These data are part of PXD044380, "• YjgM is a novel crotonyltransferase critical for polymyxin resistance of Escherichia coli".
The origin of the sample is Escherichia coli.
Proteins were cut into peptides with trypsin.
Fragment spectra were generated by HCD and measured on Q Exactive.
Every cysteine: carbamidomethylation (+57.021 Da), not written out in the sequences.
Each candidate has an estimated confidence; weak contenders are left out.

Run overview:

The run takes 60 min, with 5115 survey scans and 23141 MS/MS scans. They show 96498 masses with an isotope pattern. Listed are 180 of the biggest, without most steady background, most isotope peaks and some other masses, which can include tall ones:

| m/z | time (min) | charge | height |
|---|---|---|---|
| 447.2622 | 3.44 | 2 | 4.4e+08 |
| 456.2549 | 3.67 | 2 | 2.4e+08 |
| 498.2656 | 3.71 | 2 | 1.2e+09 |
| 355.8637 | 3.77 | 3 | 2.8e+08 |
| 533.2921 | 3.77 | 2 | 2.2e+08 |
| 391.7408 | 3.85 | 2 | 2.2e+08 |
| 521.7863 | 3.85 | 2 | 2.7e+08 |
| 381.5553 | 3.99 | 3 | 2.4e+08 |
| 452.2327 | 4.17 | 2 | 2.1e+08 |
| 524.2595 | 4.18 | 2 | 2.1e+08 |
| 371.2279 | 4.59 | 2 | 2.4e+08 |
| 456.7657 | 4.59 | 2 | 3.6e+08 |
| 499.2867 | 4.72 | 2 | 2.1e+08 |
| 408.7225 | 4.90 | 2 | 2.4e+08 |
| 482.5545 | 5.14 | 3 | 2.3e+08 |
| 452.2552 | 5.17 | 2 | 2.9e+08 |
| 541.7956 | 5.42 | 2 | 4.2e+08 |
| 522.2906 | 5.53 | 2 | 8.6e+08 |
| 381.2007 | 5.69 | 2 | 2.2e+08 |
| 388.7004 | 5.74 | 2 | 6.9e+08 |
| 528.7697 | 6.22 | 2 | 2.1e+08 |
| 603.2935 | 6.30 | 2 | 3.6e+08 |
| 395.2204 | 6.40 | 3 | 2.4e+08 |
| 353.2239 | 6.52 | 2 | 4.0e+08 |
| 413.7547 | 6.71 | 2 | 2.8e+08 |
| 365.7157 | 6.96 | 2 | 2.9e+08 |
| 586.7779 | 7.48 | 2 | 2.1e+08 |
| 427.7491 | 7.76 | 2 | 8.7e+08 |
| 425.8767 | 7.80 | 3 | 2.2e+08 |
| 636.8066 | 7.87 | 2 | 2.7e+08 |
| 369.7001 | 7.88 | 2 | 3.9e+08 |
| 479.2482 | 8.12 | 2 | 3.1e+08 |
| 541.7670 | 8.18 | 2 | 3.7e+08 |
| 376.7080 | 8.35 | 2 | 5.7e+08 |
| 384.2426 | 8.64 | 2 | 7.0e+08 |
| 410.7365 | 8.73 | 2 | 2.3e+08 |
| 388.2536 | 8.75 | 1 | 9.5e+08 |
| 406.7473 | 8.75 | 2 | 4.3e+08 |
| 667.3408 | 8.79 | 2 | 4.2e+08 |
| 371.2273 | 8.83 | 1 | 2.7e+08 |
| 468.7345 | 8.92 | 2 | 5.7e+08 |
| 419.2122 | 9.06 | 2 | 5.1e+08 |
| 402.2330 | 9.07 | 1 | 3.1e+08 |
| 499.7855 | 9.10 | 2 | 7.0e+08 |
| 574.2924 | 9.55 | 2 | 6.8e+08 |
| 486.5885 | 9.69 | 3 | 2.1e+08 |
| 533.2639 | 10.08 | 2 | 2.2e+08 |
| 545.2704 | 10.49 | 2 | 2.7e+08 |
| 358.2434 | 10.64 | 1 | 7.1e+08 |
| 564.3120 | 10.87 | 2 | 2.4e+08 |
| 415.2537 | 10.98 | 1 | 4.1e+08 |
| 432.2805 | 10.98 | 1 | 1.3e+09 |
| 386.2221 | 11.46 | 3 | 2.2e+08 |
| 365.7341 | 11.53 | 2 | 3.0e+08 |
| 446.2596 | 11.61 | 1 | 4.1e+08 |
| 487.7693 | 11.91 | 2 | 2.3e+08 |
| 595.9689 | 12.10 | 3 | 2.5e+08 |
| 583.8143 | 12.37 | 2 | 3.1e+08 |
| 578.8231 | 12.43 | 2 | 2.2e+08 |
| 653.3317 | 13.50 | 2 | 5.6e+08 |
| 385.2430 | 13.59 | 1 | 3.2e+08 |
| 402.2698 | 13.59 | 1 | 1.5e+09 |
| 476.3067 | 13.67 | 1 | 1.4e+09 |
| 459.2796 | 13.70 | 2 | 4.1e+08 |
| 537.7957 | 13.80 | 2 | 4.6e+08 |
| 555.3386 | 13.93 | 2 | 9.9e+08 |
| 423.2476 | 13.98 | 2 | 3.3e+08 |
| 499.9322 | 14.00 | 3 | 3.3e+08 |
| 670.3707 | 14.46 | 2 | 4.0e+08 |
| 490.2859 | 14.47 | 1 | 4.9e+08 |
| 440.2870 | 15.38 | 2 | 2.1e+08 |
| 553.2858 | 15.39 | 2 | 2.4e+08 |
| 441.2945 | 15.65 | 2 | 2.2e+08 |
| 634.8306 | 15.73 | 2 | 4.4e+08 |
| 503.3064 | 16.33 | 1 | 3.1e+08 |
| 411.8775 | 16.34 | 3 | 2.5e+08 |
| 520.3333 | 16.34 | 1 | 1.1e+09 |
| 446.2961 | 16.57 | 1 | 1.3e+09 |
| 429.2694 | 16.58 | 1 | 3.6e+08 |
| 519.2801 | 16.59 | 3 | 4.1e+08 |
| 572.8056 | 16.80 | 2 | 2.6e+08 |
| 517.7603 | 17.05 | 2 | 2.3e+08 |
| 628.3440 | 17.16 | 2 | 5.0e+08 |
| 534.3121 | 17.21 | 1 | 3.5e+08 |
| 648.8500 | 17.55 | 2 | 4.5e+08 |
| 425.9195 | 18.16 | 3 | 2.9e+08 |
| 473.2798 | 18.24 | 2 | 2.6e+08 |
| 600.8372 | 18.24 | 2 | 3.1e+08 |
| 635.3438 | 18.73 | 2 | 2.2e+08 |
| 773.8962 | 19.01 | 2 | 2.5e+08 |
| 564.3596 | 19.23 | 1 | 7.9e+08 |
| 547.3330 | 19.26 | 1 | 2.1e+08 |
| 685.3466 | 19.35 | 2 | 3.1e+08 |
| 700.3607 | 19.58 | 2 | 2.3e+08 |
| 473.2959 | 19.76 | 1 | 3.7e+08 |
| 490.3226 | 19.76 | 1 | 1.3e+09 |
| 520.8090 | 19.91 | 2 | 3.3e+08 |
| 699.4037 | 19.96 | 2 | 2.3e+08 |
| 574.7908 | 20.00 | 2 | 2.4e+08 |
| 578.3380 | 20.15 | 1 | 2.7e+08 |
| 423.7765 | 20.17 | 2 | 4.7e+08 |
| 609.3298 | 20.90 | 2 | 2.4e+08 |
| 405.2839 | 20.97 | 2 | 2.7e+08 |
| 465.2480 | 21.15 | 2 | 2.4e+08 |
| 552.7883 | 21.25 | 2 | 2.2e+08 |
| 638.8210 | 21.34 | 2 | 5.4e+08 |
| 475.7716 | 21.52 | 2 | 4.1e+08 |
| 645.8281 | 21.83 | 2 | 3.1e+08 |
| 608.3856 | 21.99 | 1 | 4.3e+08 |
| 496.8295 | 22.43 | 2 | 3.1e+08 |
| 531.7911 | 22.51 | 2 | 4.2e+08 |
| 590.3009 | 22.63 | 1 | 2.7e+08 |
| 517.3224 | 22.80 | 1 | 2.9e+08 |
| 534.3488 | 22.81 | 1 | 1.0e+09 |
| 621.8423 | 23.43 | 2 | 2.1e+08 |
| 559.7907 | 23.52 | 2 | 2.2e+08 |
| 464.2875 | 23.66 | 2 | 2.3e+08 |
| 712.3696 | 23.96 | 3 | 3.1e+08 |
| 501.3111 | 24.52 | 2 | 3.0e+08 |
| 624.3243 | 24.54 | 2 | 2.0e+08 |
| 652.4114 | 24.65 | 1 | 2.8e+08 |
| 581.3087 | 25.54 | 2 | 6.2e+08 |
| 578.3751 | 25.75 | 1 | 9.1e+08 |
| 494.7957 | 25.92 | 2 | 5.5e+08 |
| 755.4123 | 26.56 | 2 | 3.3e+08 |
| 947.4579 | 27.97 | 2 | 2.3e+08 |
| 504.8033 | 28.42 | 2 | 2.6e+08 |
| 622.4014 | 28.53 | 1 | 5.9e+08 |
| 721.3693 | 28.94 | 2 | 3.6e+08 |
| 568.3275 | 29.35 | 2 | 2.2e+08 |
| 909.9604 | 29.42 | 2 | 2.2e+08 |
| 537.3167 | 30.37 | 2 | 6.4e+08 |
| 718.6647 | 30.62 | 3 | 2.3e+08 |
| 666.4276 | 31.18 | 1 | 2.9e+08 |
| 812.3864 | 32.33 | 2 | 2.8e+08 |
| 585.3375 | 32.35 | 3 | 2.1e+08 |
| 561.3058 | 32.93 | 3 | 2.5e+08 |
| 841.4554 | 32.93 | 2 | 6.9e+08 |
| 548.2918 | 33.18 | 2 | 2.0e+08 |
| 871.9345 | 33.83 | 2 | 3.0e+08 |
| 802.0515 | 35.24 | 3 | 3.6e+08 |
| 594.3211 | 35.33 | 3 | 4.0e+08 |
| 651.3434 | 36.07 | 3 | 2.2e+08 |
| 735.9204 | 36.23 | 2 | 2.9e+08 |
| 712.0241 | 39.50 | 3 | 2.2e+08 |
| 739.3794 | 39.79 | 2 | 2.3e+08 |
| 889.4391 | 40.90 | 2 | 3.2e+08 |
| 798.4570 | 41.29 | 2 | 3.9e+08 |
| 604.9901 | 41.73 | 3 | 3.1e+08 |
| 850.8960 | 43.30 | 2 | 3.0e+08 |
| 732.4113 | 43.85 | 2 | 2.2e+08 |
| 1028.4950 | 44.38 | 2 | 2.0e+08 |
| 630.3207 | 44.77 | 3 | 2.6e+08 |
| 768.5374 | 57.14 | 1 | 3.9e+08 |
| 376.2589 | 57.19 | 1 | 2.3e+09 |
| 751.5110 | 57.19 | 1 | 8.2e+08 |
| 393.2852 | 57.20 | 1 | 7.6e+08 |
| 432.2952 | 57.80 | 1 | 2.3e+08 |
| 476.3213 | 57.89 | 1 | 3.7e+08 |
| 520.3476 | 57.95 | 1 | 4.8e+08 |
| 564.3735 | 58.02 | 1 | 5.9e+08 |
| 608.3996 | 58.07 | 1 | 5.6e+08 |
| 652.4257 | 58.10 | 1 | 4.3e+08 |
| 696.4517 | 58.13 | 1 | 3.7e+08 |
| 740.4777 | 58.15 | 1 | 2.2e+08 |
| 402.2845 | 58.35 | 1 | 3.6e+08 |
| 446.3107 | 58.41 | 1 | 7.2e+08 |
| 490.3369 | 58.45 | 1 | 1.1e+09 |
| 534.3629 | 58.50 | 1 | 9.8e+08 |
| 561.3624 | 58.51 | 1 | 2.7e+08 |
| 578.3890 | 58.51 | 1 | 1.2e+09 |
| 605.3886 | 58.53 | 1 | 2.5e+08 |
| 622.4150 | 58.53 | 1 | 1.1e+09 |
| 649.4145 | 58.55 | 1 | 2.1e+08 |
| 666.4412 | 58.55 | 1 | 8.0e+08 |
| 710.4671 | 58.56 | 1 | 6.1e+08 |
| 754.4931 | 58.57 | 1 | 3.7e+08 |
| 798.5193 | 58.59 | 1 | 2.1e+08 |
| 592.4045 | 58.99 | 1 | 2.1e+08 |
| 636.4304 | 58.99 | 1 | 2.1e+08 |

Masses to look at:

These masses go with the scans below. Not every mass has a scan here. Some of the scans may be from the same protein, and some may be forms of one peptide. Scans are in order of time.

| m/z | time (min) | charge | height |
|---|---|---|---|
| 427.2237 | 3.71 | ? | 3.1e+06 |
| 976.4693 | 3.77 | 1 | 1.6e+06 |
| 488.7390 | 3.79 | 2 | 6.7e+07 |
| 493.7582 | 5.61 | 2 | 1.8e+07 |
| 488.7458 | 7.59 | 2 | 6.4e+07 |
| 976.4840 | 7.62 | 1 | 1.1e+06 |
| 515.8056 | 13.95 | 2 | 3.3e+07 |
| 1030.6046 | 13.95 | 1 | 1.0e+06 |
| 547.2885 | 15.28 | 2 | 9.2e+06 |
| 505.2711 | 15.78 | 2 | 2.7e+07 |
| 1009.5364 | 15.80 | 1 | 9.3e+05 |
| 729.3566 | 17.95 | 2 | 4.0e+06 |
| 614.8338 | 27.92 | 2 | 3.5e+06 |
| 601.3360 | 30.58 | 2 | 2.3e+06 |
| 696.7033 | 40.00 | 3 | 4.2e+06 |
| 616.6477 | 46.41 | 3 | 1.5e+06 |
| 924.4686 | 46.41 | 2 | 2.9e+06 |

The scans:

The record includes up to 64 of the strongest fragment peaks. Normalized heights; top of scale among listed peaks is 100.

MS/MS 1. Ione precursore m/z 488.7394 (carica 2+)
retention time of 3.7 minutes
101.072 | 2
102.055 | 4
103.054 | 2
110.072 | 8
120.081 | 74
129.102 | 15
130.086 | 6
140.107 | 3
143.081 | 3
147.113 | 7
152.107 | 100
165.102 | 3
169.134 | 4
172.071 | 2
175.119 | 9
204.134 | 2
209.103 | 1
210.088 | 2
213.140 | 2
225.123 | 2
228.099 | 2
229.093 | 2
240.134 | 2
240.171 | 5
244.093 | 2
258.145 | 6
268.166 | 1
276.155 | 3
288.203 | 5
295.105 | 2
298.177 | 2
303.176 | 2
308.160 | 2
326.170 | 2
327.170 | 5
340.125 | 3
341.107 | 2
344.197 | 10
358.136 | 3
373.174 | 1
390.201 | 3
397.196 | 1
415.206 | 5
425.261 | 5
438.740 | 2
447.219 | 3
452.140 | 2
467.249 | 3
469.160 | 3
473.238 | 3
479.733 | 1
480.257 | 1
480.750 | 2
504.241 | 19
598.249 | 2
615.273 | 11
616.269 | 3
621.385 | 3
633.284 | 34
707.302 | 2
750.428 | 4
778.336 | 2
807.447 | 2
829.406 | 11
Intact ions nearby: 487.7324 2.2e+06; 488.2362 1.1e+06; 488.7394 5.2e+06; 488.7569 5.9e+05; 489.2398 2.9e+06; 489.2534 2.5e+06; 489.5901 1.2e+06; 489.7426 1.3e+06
Candidate sequences:
- FK[Crotonyl]EGGNEK (99%)
Protein: 2-dehydro-3-deoxyphosphooctonate aldolase (kdsA, P0A715)
Interpreted peaks:
120.081 → imm. F
633.284 → y6
504.241 → y5
129.102 → y1-H2O
829.406 → y7
615.273 → y6-H2O
344.197 → b2
147.113 → y1
130.086 → y1-NH3
258.145 → y2-H2O
415.206 → y7(2+)
327.170 → b2-NH3
102.055 → imm. E
276.155 → y2
358.136 → internal-EGGN
447.219 → y4
473.238 → b3
390.201 → y3
298.177 → internal-K[Crotonyl]E-CO
326.170 → internal-K[Crotonyl]E
308.160 → internal-K[Crotonyl]E-H2O
172.071 → internal-GN
229.093 → internal-GGN
244.093 → internal-NE
373.174 → y3-NH3
479.733 → p-H2O(2+)

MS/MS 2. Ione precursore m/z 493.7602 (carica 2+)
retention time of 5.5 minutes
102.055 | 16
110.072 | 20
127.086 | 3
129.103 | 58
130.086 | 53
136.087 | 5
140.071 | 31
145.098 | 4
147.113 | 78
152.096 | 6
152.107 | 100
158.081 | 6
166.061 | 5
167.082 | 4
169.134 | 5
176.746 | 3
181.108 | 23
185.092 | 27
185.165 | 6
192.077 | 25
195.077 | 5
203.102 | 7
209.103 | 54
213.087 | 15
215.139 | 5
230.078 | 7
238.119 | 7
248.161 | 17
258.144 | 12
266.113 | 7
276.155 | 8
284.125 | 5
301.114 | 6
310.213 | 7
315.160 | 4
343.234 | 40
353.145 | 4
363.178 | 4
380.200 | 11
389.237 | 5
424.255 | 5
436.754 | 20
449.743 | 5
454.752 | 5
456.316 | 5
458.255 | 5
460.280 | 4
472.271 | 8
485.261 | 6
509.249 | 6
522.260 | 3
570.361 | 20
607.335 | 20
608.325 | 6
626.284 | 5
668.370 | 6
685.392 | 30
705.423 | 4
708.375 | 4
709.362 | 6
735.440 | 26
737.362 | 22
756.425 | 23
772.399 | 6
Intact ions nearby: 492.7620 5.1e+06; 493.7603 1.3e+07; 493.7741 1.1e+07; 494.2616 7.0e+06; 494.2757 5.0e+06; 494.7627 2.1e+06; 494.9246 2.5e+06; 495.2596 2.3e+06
Candidate sequences:
- ETADNLK[Crotonyl]K (98%)
Protein: Protein translocase subunit SecY (secY, P0AGA4)
Interpreted peaks:
147.113 → y1
129.103 → y1-H2O
130.086 → y1-NH3
343.234 → y2
685.392 → y5
756.425 → y6
570.361 → y4
102.055 → a1
213.087 → b2-H2O
203.102 → a2
301.114 → internal-ADN
456.316 → y3
424.255 → internal-NLK[Crotonyl]
284.125 → b3-H2O
626.284 → b6-H2O

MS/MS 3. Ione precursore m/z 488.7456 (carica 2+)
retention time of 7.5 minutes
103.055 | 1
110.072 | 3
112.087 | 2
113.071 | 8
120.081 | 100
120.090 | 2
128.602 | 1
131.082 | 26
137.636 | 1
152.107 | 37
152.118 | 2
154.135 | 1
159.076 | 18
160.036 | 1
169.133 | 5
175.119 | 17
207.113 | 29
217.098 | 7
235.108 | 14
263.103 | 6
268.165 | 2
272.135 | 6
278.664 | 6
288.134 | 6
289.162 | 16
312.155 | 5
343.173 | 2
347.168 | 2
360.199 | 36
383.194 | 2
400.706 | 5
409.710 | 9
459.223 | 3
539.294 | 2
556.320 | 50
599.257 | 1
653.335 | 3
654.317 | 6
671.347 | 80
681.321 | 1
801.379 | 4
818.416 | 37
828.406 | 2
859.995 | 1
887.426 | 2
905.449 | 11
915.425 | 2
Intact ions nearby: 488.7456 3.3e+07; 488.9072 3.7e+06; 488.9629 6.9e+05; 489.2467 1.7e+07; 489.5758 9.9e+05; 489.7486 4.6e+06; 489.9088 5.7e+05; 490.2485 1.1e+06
Candidate sequences:
- ASFDK[Crotonyl]ANR (99%)
Protein: 2-dehydro-3-deoxyphosphooctonate aldolase (kdsA, P0A715)
Interpreted peaks:
120.081 → imm. F
671.347 → y5
556.320 → y4
818.416 → y6
360.199 → y3
207.113 → internal-SF-CO
131.082 → a2
159.076 → b2
175.119 → y1
289.162 → y2
235.108 → internal-SF
905.449 → y7
409.710 → y6(2+)
217.098 → internal-SF-H2O
272.135 → y2-NH3
263.103 → internal-FD
654.317 → y5-NH3
278.664 → y4(2+)
288.134 → b3-H2O
312.155 → internal-DK[Crotonyl]
400.706 → y6-H2O(2+)
653.335 → y5-H2O
459.223 → internal-FDK[Crotonyl]
343.173 → y3-NH3
112.087 → imm. R-NH3
383.194 → internal-DK[Crotonyl]A
268.165 → internal-K[Crotonyl]A
539.294 → y4-NH3

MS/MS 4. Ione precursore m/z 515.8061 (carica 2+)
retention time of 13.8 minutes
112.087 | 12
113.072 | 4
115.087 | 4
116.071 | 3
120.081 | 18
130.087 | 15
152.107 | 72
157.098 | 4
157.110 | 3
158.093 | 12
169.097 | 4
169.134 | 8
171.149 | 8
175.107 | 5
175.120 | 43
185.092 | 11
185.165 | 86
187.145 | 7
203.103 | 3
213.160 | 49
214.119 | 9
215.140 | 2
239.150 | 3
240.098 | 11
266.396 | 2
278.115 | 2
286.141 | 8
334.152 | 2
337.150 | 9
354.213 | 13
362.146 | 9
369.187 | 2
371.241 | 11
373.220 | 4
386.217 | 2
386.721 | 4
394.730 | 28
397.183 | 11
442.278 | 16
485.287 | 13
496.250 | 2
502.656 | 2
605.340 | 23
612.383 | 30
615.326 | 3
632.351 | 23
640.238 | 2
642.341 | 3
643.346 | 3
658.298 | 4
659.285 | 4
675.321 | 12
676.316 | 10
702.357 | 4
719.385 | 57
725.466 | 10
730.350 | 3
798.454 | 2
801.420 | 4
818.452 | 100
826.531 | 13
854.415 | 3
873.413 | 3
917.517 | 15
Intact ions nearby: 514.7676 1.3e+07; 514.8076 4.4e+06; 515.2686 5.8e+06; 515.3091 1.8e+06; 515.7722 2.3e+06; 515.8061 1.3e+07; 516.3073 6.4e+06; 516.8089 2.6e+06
Candidate sequences:
- IVVNYAK[Crotonyl]R (99%)
Protein: Protein translocase subunit SecY (secY, P0AGA4)
Interpreted peaks:
818.452 → y6
185.165 → a2
719.385 → y5
213.160 → b2
175.120 → y1
605.340 → y4
442.278 → y3
917.517 → y7
354.213 → y2-NH3
112.087 → imm. R-NH3
158.093 → y1-NH3
371.241 → y2
214.119 → internal-VN
702.357 → y5-NH3
801.420 → y6-NH3
157.110 → y1-H2O
643.346 → b6-NH3
278.115 → internal-NY

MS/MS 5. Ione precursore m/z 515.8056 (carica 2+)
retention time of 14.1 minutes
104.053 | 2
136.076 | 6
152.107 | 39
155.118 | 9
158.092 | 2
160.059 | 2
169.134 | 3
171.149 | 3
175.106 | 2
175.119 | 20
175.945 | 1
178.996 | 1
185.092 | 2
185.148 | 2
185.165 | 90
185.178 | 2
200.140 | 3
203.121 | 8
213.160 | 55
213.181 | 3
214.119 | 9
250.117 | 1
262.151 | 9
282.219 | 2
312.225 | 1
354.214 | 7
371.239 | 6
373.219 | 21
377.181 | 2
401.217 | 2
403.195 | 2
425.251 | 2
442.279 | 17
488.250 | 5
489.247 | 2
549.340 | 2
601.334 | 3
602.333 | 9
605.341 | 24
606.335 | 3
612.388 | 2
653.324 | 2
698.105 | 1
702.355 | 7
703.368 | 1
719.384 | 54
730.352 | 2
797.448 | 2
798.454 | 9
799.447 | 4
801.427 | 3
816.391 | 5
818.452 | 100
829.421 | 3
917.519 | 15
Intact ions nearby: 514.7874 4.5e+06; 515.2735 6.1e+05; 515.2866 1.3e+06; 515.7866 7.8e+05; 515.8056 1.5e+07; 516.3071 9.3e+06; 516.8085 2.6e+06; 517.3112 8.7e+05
Same precursor as scan 4 and at about the same time. Recurring here: that scan's b2, y1, y2, y3, y4, y5, y6 and y7.
Candidate sequences:
- IVVNYAK[Crotonyl]R (99%)
Protein: Protein translocase subunit SecY (secY, P0AGA4)
Interpreted peaks:
818.452 → y6
185.165 → a2
213.160 → b2
719.384 → y5
605.341 → y4
175.119 → y1
442.279 → y3
917.519 → y7
214.119 → internal-VN
702.355 → y5-NH3
354.214 → y2-NH3
136.076 → imm. Y
371.239 → y2
801.427 → y6-NH3
377.181 → internal-VNY
425.251 → y3-NH3
401.217 → y6-NH3(2+)
158.092 → y1-NH3
312.225 → b3

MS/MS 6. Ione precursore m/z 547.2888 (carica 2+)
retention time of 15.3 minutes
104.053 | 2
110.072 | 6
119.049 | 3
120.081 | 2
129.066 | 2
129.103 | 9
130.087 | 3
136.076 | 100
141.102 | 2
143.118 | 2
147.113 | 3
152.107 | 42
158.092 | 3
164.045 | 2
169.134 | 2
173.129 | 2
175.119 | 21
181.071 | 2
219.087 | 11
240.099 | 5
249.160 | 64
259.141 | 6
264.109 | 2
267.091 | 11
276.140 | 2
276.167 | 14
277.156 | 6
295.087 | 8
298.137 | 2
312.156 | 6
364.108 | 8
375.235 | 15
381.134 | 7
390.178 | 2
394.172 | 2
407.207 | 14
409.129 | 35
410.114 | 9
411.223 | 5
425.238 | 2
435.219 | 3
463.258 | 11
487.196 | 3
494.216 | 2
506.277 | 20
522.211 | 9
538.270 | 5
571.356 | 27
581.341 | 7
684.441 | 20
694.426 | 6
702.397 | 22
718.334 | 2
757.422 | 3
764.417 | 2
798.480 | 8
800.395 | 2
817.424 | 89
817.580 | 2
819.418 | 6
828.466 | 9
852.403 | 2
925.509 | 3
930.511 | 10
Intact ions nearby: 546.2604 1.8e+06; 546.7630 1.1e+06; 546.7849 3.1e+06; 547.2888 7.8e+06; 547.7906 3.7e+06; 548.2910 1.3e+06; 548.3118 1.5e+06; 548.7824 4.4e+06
Candidate sequences:
- YIDK[Crotonyl]VMTR (99%)
Protein: Protein translocase subunit SecY (secY, P0AGA4)
Interpreted peaks:
136.076 → imm. Y
817.424 → y6
249.160 → a2
702.397 → y5
175.119 → y1
506.277 → y4
407.207 → y3
276.167 → y2
930.511 → y7
259.141 → b2-H2O
312.156 → internal-DK[Crotonyl]
277.156 → b2
411.223 → internal-DK[Crotonyl]V
158.092 → y1-NH3
104.053 → imm. M
390.178 → y3-NH3
800.395 → b6-H2O
425.238 → internal-IDK[Crotonyl]

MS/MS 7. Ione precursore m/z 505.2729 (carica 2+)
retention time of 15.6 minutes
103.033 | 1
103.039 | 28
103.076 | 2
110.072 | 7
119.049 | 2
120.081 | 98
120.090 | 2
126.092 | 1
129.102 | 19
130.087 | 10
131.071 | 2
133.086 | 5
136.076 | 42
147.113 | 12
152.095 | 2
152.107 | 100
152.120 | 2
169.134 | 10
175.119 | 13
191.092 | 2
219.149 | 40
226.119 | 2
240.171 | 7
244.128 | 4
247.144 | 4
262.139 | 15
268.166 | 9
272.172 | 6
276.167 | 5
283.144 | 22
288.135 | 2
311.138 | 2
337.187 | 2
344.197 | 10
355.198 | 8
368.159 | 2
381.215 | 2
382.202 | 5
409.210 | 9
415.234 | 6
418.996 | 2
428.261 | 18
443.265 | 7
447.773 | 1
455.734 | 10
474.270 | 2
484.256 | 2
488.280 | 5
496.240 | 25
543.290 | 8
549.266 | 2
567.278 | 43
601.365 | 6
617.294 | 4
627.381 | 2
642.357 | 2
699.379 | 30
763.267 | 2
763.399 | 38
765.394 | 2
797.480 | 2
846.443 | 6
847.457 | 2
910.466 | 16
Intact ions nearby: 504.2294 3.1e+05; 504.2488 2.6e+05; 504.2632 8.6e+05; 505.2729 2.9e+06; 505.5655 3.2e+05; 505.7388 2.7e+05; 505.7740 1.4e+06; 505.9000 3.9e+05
Candidate sequences:
- VFK[Crotonyl]ASFDK (90%)
Protein: 2-dehydro-3-deoxyphosphooctonate aldolase (kdsA, P0A715)
Interpreted peaks:
120.081 → imm. F
567.278 → y5
219.149 → a2
763.399 → y6
496.240 → y4
129.102 → y1-H2O
910.466 → y7
262.139 → y2
147.113 → y1
455.734 → y7(2+)
344.197 → internal-FK[Crotonyl]
130.087 → y1-NH3
409.210 → y3
268.166 → internal-K[Crotonyl]A
355.198 → internal-K[Crotonyl]AS
240.171 → internal-K[Crotonyl]A-CO
443.265 → b3
415.234 → internal-FK[Crotonyl]A
382.202 → y6(2+)
247.144 → b2
244.128 → y2-H2O
549.266 → y5-H2O
337.187 → internal-K[Crotonyl]AS-H2O

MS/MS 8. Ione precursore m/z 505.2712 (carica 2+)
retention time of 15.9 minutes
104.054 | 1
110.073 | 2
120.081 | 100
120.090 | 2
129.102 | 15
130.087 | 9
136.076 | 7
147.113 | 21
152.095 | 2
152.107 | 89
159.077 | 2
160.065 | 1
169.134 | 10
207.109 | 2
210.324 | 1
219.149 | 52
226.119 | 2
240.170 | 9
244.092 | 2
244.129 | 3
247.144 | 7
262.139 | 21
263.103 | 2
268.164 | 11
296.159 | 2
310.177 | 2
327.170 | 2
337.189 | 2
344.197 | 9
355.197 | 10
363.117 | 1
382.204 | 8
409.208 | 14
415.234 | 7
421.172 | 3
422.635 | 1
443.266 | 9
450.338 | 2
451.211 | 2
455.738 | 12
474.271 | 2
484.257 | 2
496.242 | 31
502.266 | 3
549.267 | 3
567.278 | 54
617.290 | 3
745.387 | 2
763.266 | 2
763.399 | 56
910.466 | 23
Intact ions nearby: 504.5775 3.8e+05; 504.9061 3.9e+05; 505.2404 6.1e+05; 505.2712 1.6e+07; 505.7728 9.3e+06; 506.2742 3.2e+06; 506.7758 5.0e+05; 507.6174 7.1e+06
Same precursor as scan 7 and at about the same time. Recurring here: scan 7's y2, y3, y4, y5, y6, y6(2+), y7 and y7(2+).
Candidate sequences:
- VFK[Crotonyl]ASFDK (90%)
Protein: 2-dehydro-3-deoxyphosphooctonate aldolase (kdsA, P0A715)
Interpreted peaks:
120.081 → imm. F
763.399 → y6
567.278 → y5
219.149 → a2
496.242 → y4
910.466 → y7
262.139 → y2
147.113 → y1
129.102 → y1-H2O
409.208 → y3
455.738 → y7(2+)
268.164 → internal-K[Crotonyl]A
355.197 → internal-K[Crotonyl]AS
344.197 → internal-FK[Crotonyl]
130.087 → y1-NH3
443.266 → b3
240.170 → internal-K[Crotonyl]A-CO
382.204 → y6(2+)
247.144 → b2
415.234 → internal-FK[Crotonyl]A
549.267 → y5-H2O
244.129 → y2-H2O
421.172 → internal-ASFD
502.266 → internal-FK[Crotonyl]AS
745.387 → y6-H2O
337.189 → internal-K[Crotonyl]AS-H2O
159.077 → internal-AS
263.103 → internal-FD

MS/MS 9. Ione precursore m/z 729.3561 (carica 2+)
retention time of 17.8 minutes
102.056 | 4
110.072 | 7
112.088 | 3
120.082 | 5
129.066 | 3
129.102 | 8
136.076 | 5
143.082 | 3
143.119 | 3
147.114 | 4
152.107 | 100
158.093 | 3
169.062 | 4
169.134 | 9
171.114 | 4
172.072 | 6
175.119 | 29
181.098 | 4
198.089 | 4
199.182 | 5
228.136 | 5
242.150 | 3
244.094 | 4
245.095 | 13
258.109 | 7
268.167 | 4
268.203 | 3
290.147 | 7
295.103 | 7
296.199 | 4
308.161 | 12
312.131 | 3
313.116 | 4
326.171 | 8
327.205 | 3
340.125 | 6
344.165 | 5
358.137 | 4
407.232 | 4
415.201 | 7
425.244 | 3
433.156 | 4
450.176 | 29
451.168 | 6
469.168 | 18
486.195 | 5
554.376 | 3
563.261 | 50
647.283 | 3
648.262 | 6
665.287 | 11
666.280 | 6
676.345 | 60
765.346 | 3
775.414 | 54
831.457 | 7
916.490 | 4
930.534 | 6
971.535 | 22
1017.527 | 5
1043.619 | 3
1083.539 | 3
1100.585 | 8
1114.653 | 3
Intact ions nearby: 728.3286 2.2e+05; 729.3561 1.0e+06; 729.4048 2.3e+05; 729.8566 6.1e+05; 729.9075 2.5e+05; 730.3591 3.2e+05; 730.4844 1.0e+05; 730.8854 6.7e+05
Candidate sequences:
- EGGNEK[Crotonyl]VILCDR (99%)
Protein: 2-dehydro-3-deoxyphosphooctonate aldolase (kdsA, P0A715)
Interpreted peaks:
676.345 → y5
775.414 → y6
563.261 → y4
450.176 → y3
175.119 → y1
971.535 → y7
469.168 → b5-H2O
308.161 → internal-EK[Crotonyl]-H2O
665.287 → b6-H2O
1100.585 → y8
326.171 → internal-EK[Crotonyl]
290.147 → y2
340.125 → b4-H2O
666.280 → b6-NH3
172.072 → internal-GN
296.199 → internal-K[Crotonyl]V
358.137 → b4
244.094 → b3
102.056 → a1
169.062 → b2-H2O
158.093 → y1-NH3
268.203 → internal-K[Crotonyl]V-CO
765.346 → b7-NH3
112.088 → imm. R-NH3

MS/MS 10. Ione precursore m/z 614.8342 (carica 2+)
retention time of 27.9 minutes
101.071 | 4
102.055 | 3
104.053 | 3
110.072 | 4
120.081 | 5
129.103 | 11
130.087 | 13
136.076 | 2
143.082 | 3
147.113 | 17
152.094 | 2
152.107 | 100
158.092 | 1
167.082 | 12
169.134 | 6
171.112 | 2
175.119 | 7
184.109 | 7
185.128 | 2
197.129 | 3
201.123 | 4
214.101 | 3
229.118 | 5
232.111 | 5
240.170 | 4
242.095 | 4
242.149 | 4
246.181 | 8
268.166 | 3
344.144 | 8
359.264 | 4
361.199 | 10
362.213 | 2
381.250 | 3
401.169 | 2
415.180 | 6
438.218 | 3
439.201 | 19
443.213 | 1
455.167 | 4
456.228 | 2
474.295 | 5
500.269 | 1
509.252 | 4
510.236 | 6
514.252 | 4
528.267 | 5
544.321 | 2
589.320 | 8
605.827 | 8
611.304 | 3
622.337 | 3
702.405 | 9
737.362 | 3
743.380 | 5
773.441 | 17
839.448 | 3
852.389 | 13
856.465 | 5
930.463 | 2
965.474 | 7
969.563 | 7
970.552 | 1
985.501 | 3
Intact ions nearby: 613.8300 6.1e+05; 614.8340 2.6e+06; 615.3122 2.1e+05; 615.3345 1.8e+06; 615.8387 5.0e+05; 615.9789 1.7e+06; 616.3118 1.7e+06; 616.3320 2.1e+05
Candidate sequences:
- QMK[Crotonyl]AIDDLVK (99%)
Protein: 2-dehydro-3-deoxyphosphooctonate aldolase (kdsA, P0A715)
Interpreted peaks:
439.201 → b3-NH3
773.441 → y7
147.113 → y1
852.389 → b7-H2O
130.087 → y1-NH3
129.103 → y1-H2O
702.405 → y6
605.827 → p-H2O(2+)
246.181 → y2
344.144 → internal-IDD
589.320 → y5
969.563 → y8
965.474 → b8-H2O
415.180 → internal-AIDD
510.236 → b4-NH3
474.295 → y4
232.111 → a2
101.071 → a1
359.264 → y3
509.252 → b4-H2O
242.095 → b2-H2O
438.218 → b3-H2O
737.362 → b6-H2O
622.337 → b5-H2O
104.053 → imm. M
381.250 → internal-K[Crotonyl]AI
456.228 → b3
443.213 → internal-DDLV

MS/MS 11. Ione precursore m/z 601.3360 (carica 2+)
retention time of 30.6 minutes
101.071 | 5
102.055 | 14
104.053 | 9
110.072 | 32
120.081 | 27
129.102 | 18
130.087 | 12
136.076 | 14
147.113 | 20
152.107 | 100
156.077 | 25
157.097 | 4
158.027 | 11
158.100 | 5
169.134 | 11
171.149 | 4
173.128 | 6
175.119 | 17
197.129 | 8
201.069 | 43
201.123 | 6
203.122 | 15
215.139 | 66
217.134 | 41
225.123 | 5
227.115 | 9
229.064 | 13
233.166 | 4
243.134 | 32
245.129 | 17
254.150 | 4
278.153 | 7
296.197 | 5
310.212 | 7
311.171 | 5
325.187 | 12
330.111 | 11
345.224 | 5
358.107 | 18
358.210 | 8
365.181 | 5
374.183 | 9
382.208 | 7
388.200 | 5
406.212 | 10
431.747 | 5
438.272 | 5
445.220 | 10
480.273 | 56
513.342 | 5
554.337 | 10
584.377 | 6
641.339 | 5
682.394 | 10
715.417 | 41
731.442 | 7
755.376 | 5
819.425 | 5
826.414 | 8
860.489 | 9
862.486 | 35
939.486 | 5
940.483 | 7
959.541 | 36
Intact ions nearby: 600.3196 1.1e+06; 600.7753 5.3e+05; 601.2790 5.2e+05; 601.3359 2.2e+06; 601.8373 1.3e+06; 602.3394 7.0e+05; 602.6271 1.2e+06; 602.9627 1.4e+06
Candidate sequences:
- LEPFLK[Crotonyl]QMK (90%)
Protein: 2-dehydro-3-deoxyphosphooctonate aldolase (kdsA, P0A715)
Interpreted peaks:
215.139 → a2
480.273 → y7(2+)
715.417 → y5
959.541 → y7
862.486 → y6
243.134 → b2
120.081 → imm. F
147.113 → y1
129.102 → y1-H2O
102.055 → imm. E
130.087 → y1-NH3
682.394 → internal-PFLK[Crotonyl]Q
406.212 → y3
554.337 → internal-PFLK[Crotonyl]
104.053 → imm. M
358.210 → y5(2+)
278.153 → y2
388.200 → y3-H2O
438.272 → internal-LK[Crotonyl]Q
225.123 → b2-H2O
431.747 → y6(2+)
101.071 → imm. Q

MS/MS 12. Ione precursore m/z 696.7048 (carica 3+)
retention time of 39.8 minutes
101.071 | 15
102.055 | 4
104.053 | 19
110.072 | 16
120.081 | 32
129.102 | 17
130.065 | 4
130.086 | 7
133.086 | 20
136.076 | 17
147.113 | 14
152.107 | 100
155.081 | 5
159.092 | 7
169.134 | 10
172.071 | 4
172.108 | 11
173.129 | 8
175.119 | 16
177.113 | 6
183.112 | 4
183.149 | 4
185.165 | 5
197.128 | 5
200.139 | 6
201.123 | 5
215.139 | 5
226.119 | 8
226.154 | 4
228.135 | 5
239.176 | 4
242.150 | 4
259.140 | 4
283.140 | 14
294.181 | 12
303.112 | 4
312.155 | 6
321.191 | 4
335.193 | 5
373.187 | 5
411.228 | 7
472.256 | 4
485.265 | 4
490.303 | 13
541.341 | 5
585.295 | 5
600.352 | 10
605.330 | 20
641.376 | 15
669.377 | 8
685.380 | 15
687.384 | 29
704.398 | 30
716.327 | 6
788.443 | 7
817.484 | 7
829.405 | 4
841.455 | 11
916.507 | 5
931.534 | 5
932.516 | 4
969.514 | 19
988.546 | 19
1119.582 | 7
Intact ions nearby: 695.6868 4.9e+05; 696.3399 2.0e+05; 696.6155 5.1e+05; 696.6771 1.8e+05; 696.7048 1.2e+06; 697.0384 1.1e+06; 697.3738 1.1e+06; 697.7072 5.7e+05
Candidate sequences:
- KPQFVSPGQMGNIVDK[Crotonyl]FK (99%)
Protein: 2-dehydro-3-deoxyphosphooctonate aldolase (kdsA, P0A715)
Interpreted peaks:
120.081 → imm. F
704.398 → y5
687.384 → b6
605.330 → y4
104.053 → imm. M
988.546 → y8
969.514 → b9
129.102 → y1-H2O
101.071 → imm. Q
283.140 → internal-PGQ
147.113 → y1
490.303 → y3
294.181 → y2
841.455 → b8
600.352 → b5
669.377 → b6-H2O
817.484 → y6
130.086 → y1-NH3
1119.582 → y9
931.534 → y7
373.187 → internal-PQF
335.193 → b6-H2O(2+)
472.256 → internal-PQFV
226.154 → b2
303.112 → internal-MGN
485.265 → b9(2+)

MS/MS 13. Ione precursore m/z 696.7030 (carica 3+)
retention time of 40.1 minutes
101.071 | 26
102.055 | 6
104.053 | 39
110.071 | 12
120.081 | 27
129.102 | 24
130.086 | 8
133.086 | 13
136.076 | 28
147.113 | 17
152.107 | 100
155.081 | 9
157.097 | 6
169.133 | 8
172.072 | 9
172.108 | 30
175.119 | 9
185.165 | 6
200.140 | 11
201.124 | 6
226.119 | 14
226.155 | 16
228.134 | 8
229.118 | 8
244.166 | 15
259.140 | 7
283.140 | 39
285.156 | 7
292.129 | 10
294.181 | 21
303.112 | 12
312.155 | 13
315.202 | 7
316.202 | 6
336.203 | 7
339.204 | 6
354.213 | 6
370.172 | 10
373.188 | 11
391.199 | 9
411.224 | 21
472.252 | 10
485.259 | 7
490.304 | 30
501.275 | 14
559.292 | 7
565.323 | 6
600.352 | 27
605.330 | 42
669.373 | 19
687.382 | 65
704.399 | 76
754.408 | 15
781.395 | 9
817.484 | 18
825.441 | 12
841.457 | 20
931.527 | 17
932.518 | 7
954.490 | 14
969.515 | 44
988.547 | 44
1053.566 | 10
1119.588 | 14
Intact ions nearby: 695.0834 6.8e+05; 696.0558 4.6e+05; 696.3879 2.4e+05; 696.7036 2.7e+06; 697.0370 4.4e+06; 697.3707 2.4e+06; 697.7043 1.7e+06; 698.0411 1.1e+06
The same precursor as scan 12 and at about the same time. Recurring here: that scan's y2, y3, y4, y5, y6, y7, y8 and y9.
Candidate sequences:
- KPQFVSPGQMGNIVDK[Crotonyl]FK (99%)
Protein: 2-dehydro-3-deoxyphosphooctonate aldolase (kdsA, P0A715)
Interpreted peaks:
704.399 → y5
687.382 → b6
969.515 → b9
988.547 → y8
605.330 → y4
283.140 → internal-PGQ
104.053 → imm. M
490.304 → y3
120.081 → imm. F
600.352 → b5
101.071 → imm. Q
129.102 → y1-H2O
294.181 → y2
411.224 → internal-VDK[Crotonyl]
841.457 → b8
669.373 → b6-H2O
817.484 → y6
147.113 → y1
931.527 → y7
226.155 → b2
1119.588 → y9
226.119 → internal-PQ
312.155 → internal-DK[Crotonyl]
303.112 → internal-MGN
200.140 → internal-NI-CO
373.188 → internal-PQF
472.252 → internal-PQFV
370.172 → internal-SPGQ
172.072 → internal-GN
155.081 → internal-PG
130.086 → y1-NH3
228.134 → internal-NI
285.156 → internal-GNI
559.292 → internal-PQFVS
336.203 → b3-H2O
485.259 → b9(2+)
354.213 → b3

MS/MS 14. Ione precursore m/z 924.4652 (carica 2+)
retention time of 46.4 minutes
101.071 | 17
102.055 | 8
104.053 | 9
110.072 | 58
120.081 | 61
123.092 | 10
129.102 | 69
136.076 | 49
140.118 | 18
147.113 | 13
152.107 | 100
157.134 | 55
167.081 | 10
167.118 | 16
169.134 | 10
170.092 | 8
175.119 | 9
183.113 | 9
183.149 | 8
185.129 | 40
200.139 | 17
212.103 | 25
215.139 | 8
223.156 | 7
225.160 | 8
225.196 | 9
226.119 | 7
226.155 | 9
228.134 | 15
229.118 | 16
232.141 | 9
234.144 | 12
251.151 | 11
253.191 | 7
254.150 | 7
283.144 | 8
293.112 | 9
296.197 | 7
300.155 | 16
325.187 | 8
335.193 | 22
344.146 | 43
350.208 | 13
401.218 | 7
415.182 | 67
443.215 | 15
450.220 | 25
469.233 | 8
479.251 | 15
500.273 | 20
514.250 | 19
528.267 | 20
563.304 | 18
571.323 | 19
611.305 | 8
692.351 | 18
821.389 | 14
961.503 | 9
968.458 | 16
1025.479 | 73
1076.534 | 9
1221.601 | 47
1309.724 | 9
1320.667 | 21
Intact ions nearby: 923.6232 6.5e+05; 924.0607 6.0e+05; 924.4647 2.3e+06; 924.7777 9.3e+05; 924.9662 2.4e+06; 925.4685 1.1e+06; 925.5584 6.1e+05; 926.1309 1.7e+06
Candidate sequences:
- AIDDLVK[Crotonyl]GFEELDTSK (99%)
Protein: 2-dehydro-3-deoxyphosphooctonate aldolase (kdsA, P0A715)
Interpreted peaks:
1025.479 → y9
129.102 → y1-H2O
415.182 → b4
120.081 → imm. F
157.134 → a2
1221.601 → y10
344.146 → internal-IDD
185.129 → b2
450.220 → y4
335.193 → y3
1320.667 → y11
500.273 → a5
528.267 → b5
563.304 → y5
692.351 → y6
167.118 → b2-H2O
300.155 → b3
968.458 → y8
229.118 → internal-ID
443.215 → internal-DDLV
821.389 → y7
147.113 → y1
234.144 → y2
226.155 → internal-K[Crotonyl]G-CO
102.055 → imm. E
611.305 → y10(2+)
401.218 → internal-K[Crotonyl]GF
296.197 → internal-VK[Crotonyl]
254.150 → internal-K[Crotonyl]G

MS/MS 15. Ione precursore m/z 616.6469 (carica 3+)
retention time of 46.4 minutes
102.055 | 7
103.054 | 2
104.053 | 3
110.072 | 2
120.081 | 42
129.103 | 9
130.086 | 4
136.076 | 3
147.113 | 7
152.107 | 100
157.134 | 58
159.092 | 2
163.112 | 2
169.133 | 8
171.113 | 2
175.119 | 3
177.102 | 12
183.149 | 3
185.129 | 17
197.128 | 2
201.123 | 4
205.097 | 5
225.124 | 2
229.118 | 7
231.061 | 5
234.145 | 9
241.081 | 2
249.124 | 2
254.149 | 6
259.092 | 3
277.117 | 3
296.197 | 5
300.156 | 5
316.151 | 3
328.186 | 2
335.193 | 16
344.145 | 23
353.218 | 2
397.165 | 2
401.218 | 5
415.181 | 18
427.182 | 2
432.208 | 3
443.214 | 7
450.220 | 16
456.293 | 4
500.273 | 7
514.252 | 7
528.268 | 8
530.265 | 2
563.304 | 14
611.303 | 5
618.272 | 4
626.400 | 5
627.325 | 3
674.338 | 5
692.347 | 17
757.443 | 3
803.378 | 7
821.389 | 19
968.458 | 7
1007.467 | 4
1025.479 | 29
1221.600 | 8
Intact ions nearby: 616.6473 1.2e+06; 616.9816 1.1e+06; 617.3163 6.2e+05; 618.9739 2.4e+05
The same neutral mass as scan 14, in a different charge state and at about the same time. Shared peaks include that scan's y4, y5, y6, y7, y8, y9, y10 and y10(2+).
Candidate sequences:
- AIDDLVK[Crotonyl]GFEELDTSK (99%)
Protein: 2-dehydro-3-deoxyphosphooctonate aldolase (kdsA, P0A715)
Interpreted peaks:
157.134 → a2
120.081 → imm. F
1025.479 → y9
344.145 → internal-IDD
821.389 → y7
415.181 → b4
692.347 → y6
185.129 → b2
335.193 → y3
450.220 → y4
563.304 → y5
177.102 → internal-GF-CO
234.145 → y2
129.103 → y1-H2O
528.268 → b5
1221.600 → y10
147.113 → y1
102.055 → imm. E
443.214 → internal-DDLV
229.118 → internal-ID
968.458 → y8
803.378 → y7-H2O
500.273 → a5
254.149 → internal-K[Crotonyl]G
205.097 → internal-GF
611.303 → y10(2+)
296.197 → internal-VK[Crotonyl]
401.218 → internal-K[Crotonyl]GF
300.156 → b3
674.338 → y6-H2O
231.061 → internal-DD
1007.467 → y9-H2O
201.123 → internal-ID-CO
130.086 → y1-NH3
259.092 → internal-EE
432.208 → y4-H2O
277.117 → internal-FE
353.218 → internal-VK[Crotonyl]G
530.265 → internal-K[Crotonyl]GFE
328.186 → internal-DLV
249.124 → internal-FE-CO
241.081 → internal-EE-H2O

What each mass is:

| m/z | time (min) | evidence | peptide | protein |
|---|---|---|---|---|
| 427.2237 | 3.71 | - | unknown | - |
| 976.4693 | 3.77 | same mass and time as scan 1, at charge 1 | FK[Crotonyl]EGGNEK | kdsA |
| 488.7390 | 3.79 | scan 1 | FK[Crotonyl]EGGNEK | kdsA |
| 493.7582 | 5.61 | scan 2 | ETADNLK[Crotonyl]K | secY |
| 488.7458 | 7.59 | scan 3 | ASFDK[Crotonyl]ANR | kdsA |
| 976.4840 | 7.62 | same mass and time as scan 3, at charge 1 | ASFDK[Crotonyl]ANR | kdsA |
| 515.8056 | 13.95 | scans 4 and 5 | IVVNYAK[Crotonyl]R | secY |
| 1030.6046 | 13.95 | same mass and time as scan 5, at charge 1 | IVVNYAK[Crotonyl]R | secY |
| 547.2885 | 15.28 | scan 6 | YIDK[Crotonyl]VMTR | secY |
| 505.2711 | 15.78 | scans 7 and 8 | VFK[Crotonyl]ASFDK | kdsA |
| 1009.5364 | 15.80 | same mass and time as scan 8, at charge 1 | VFK[Crotonyl]ASFDK | kdsA |
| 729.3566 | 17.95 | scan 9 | EGGNEK[Crotonyl]VILCDR | kdsA |
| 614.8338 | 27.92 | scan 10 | QMK[Crotonyl]AIDDLVK | kdsA |
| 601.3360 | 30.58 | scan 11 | LEPFLK[Crotonyl]QMK | kdsA |
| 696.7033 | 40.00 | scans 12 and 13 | KPQFVSPGQMGNIVDK[Crotonyl]FK | kdsA |
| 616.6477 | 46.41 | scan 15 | AIDDLVK[Crotonyl]GFEELDTSK | kdsA |
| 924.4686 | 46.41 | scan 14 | AIDDLVK[Crotonyl]GFEELDTSK | kdsA |

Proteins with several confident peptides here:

- Scans 1, 3, 7, 8, 9, 10, 11, 12, 13, 14 and 15: 8 peptides of 2-dehydro-3-deoxyphosphooctonate aldolase (kdsA, P0A715). These scans cover residues 53-63, 139-168 and 260-284 of its 284 residues.
- Scans 2, 4, 5 and 6: 3 peptides of Protein translocase subunit SecY (secY, P0AGA4). These scans cover residues 244-251, 341-348 and 365-372 of its 443 residues.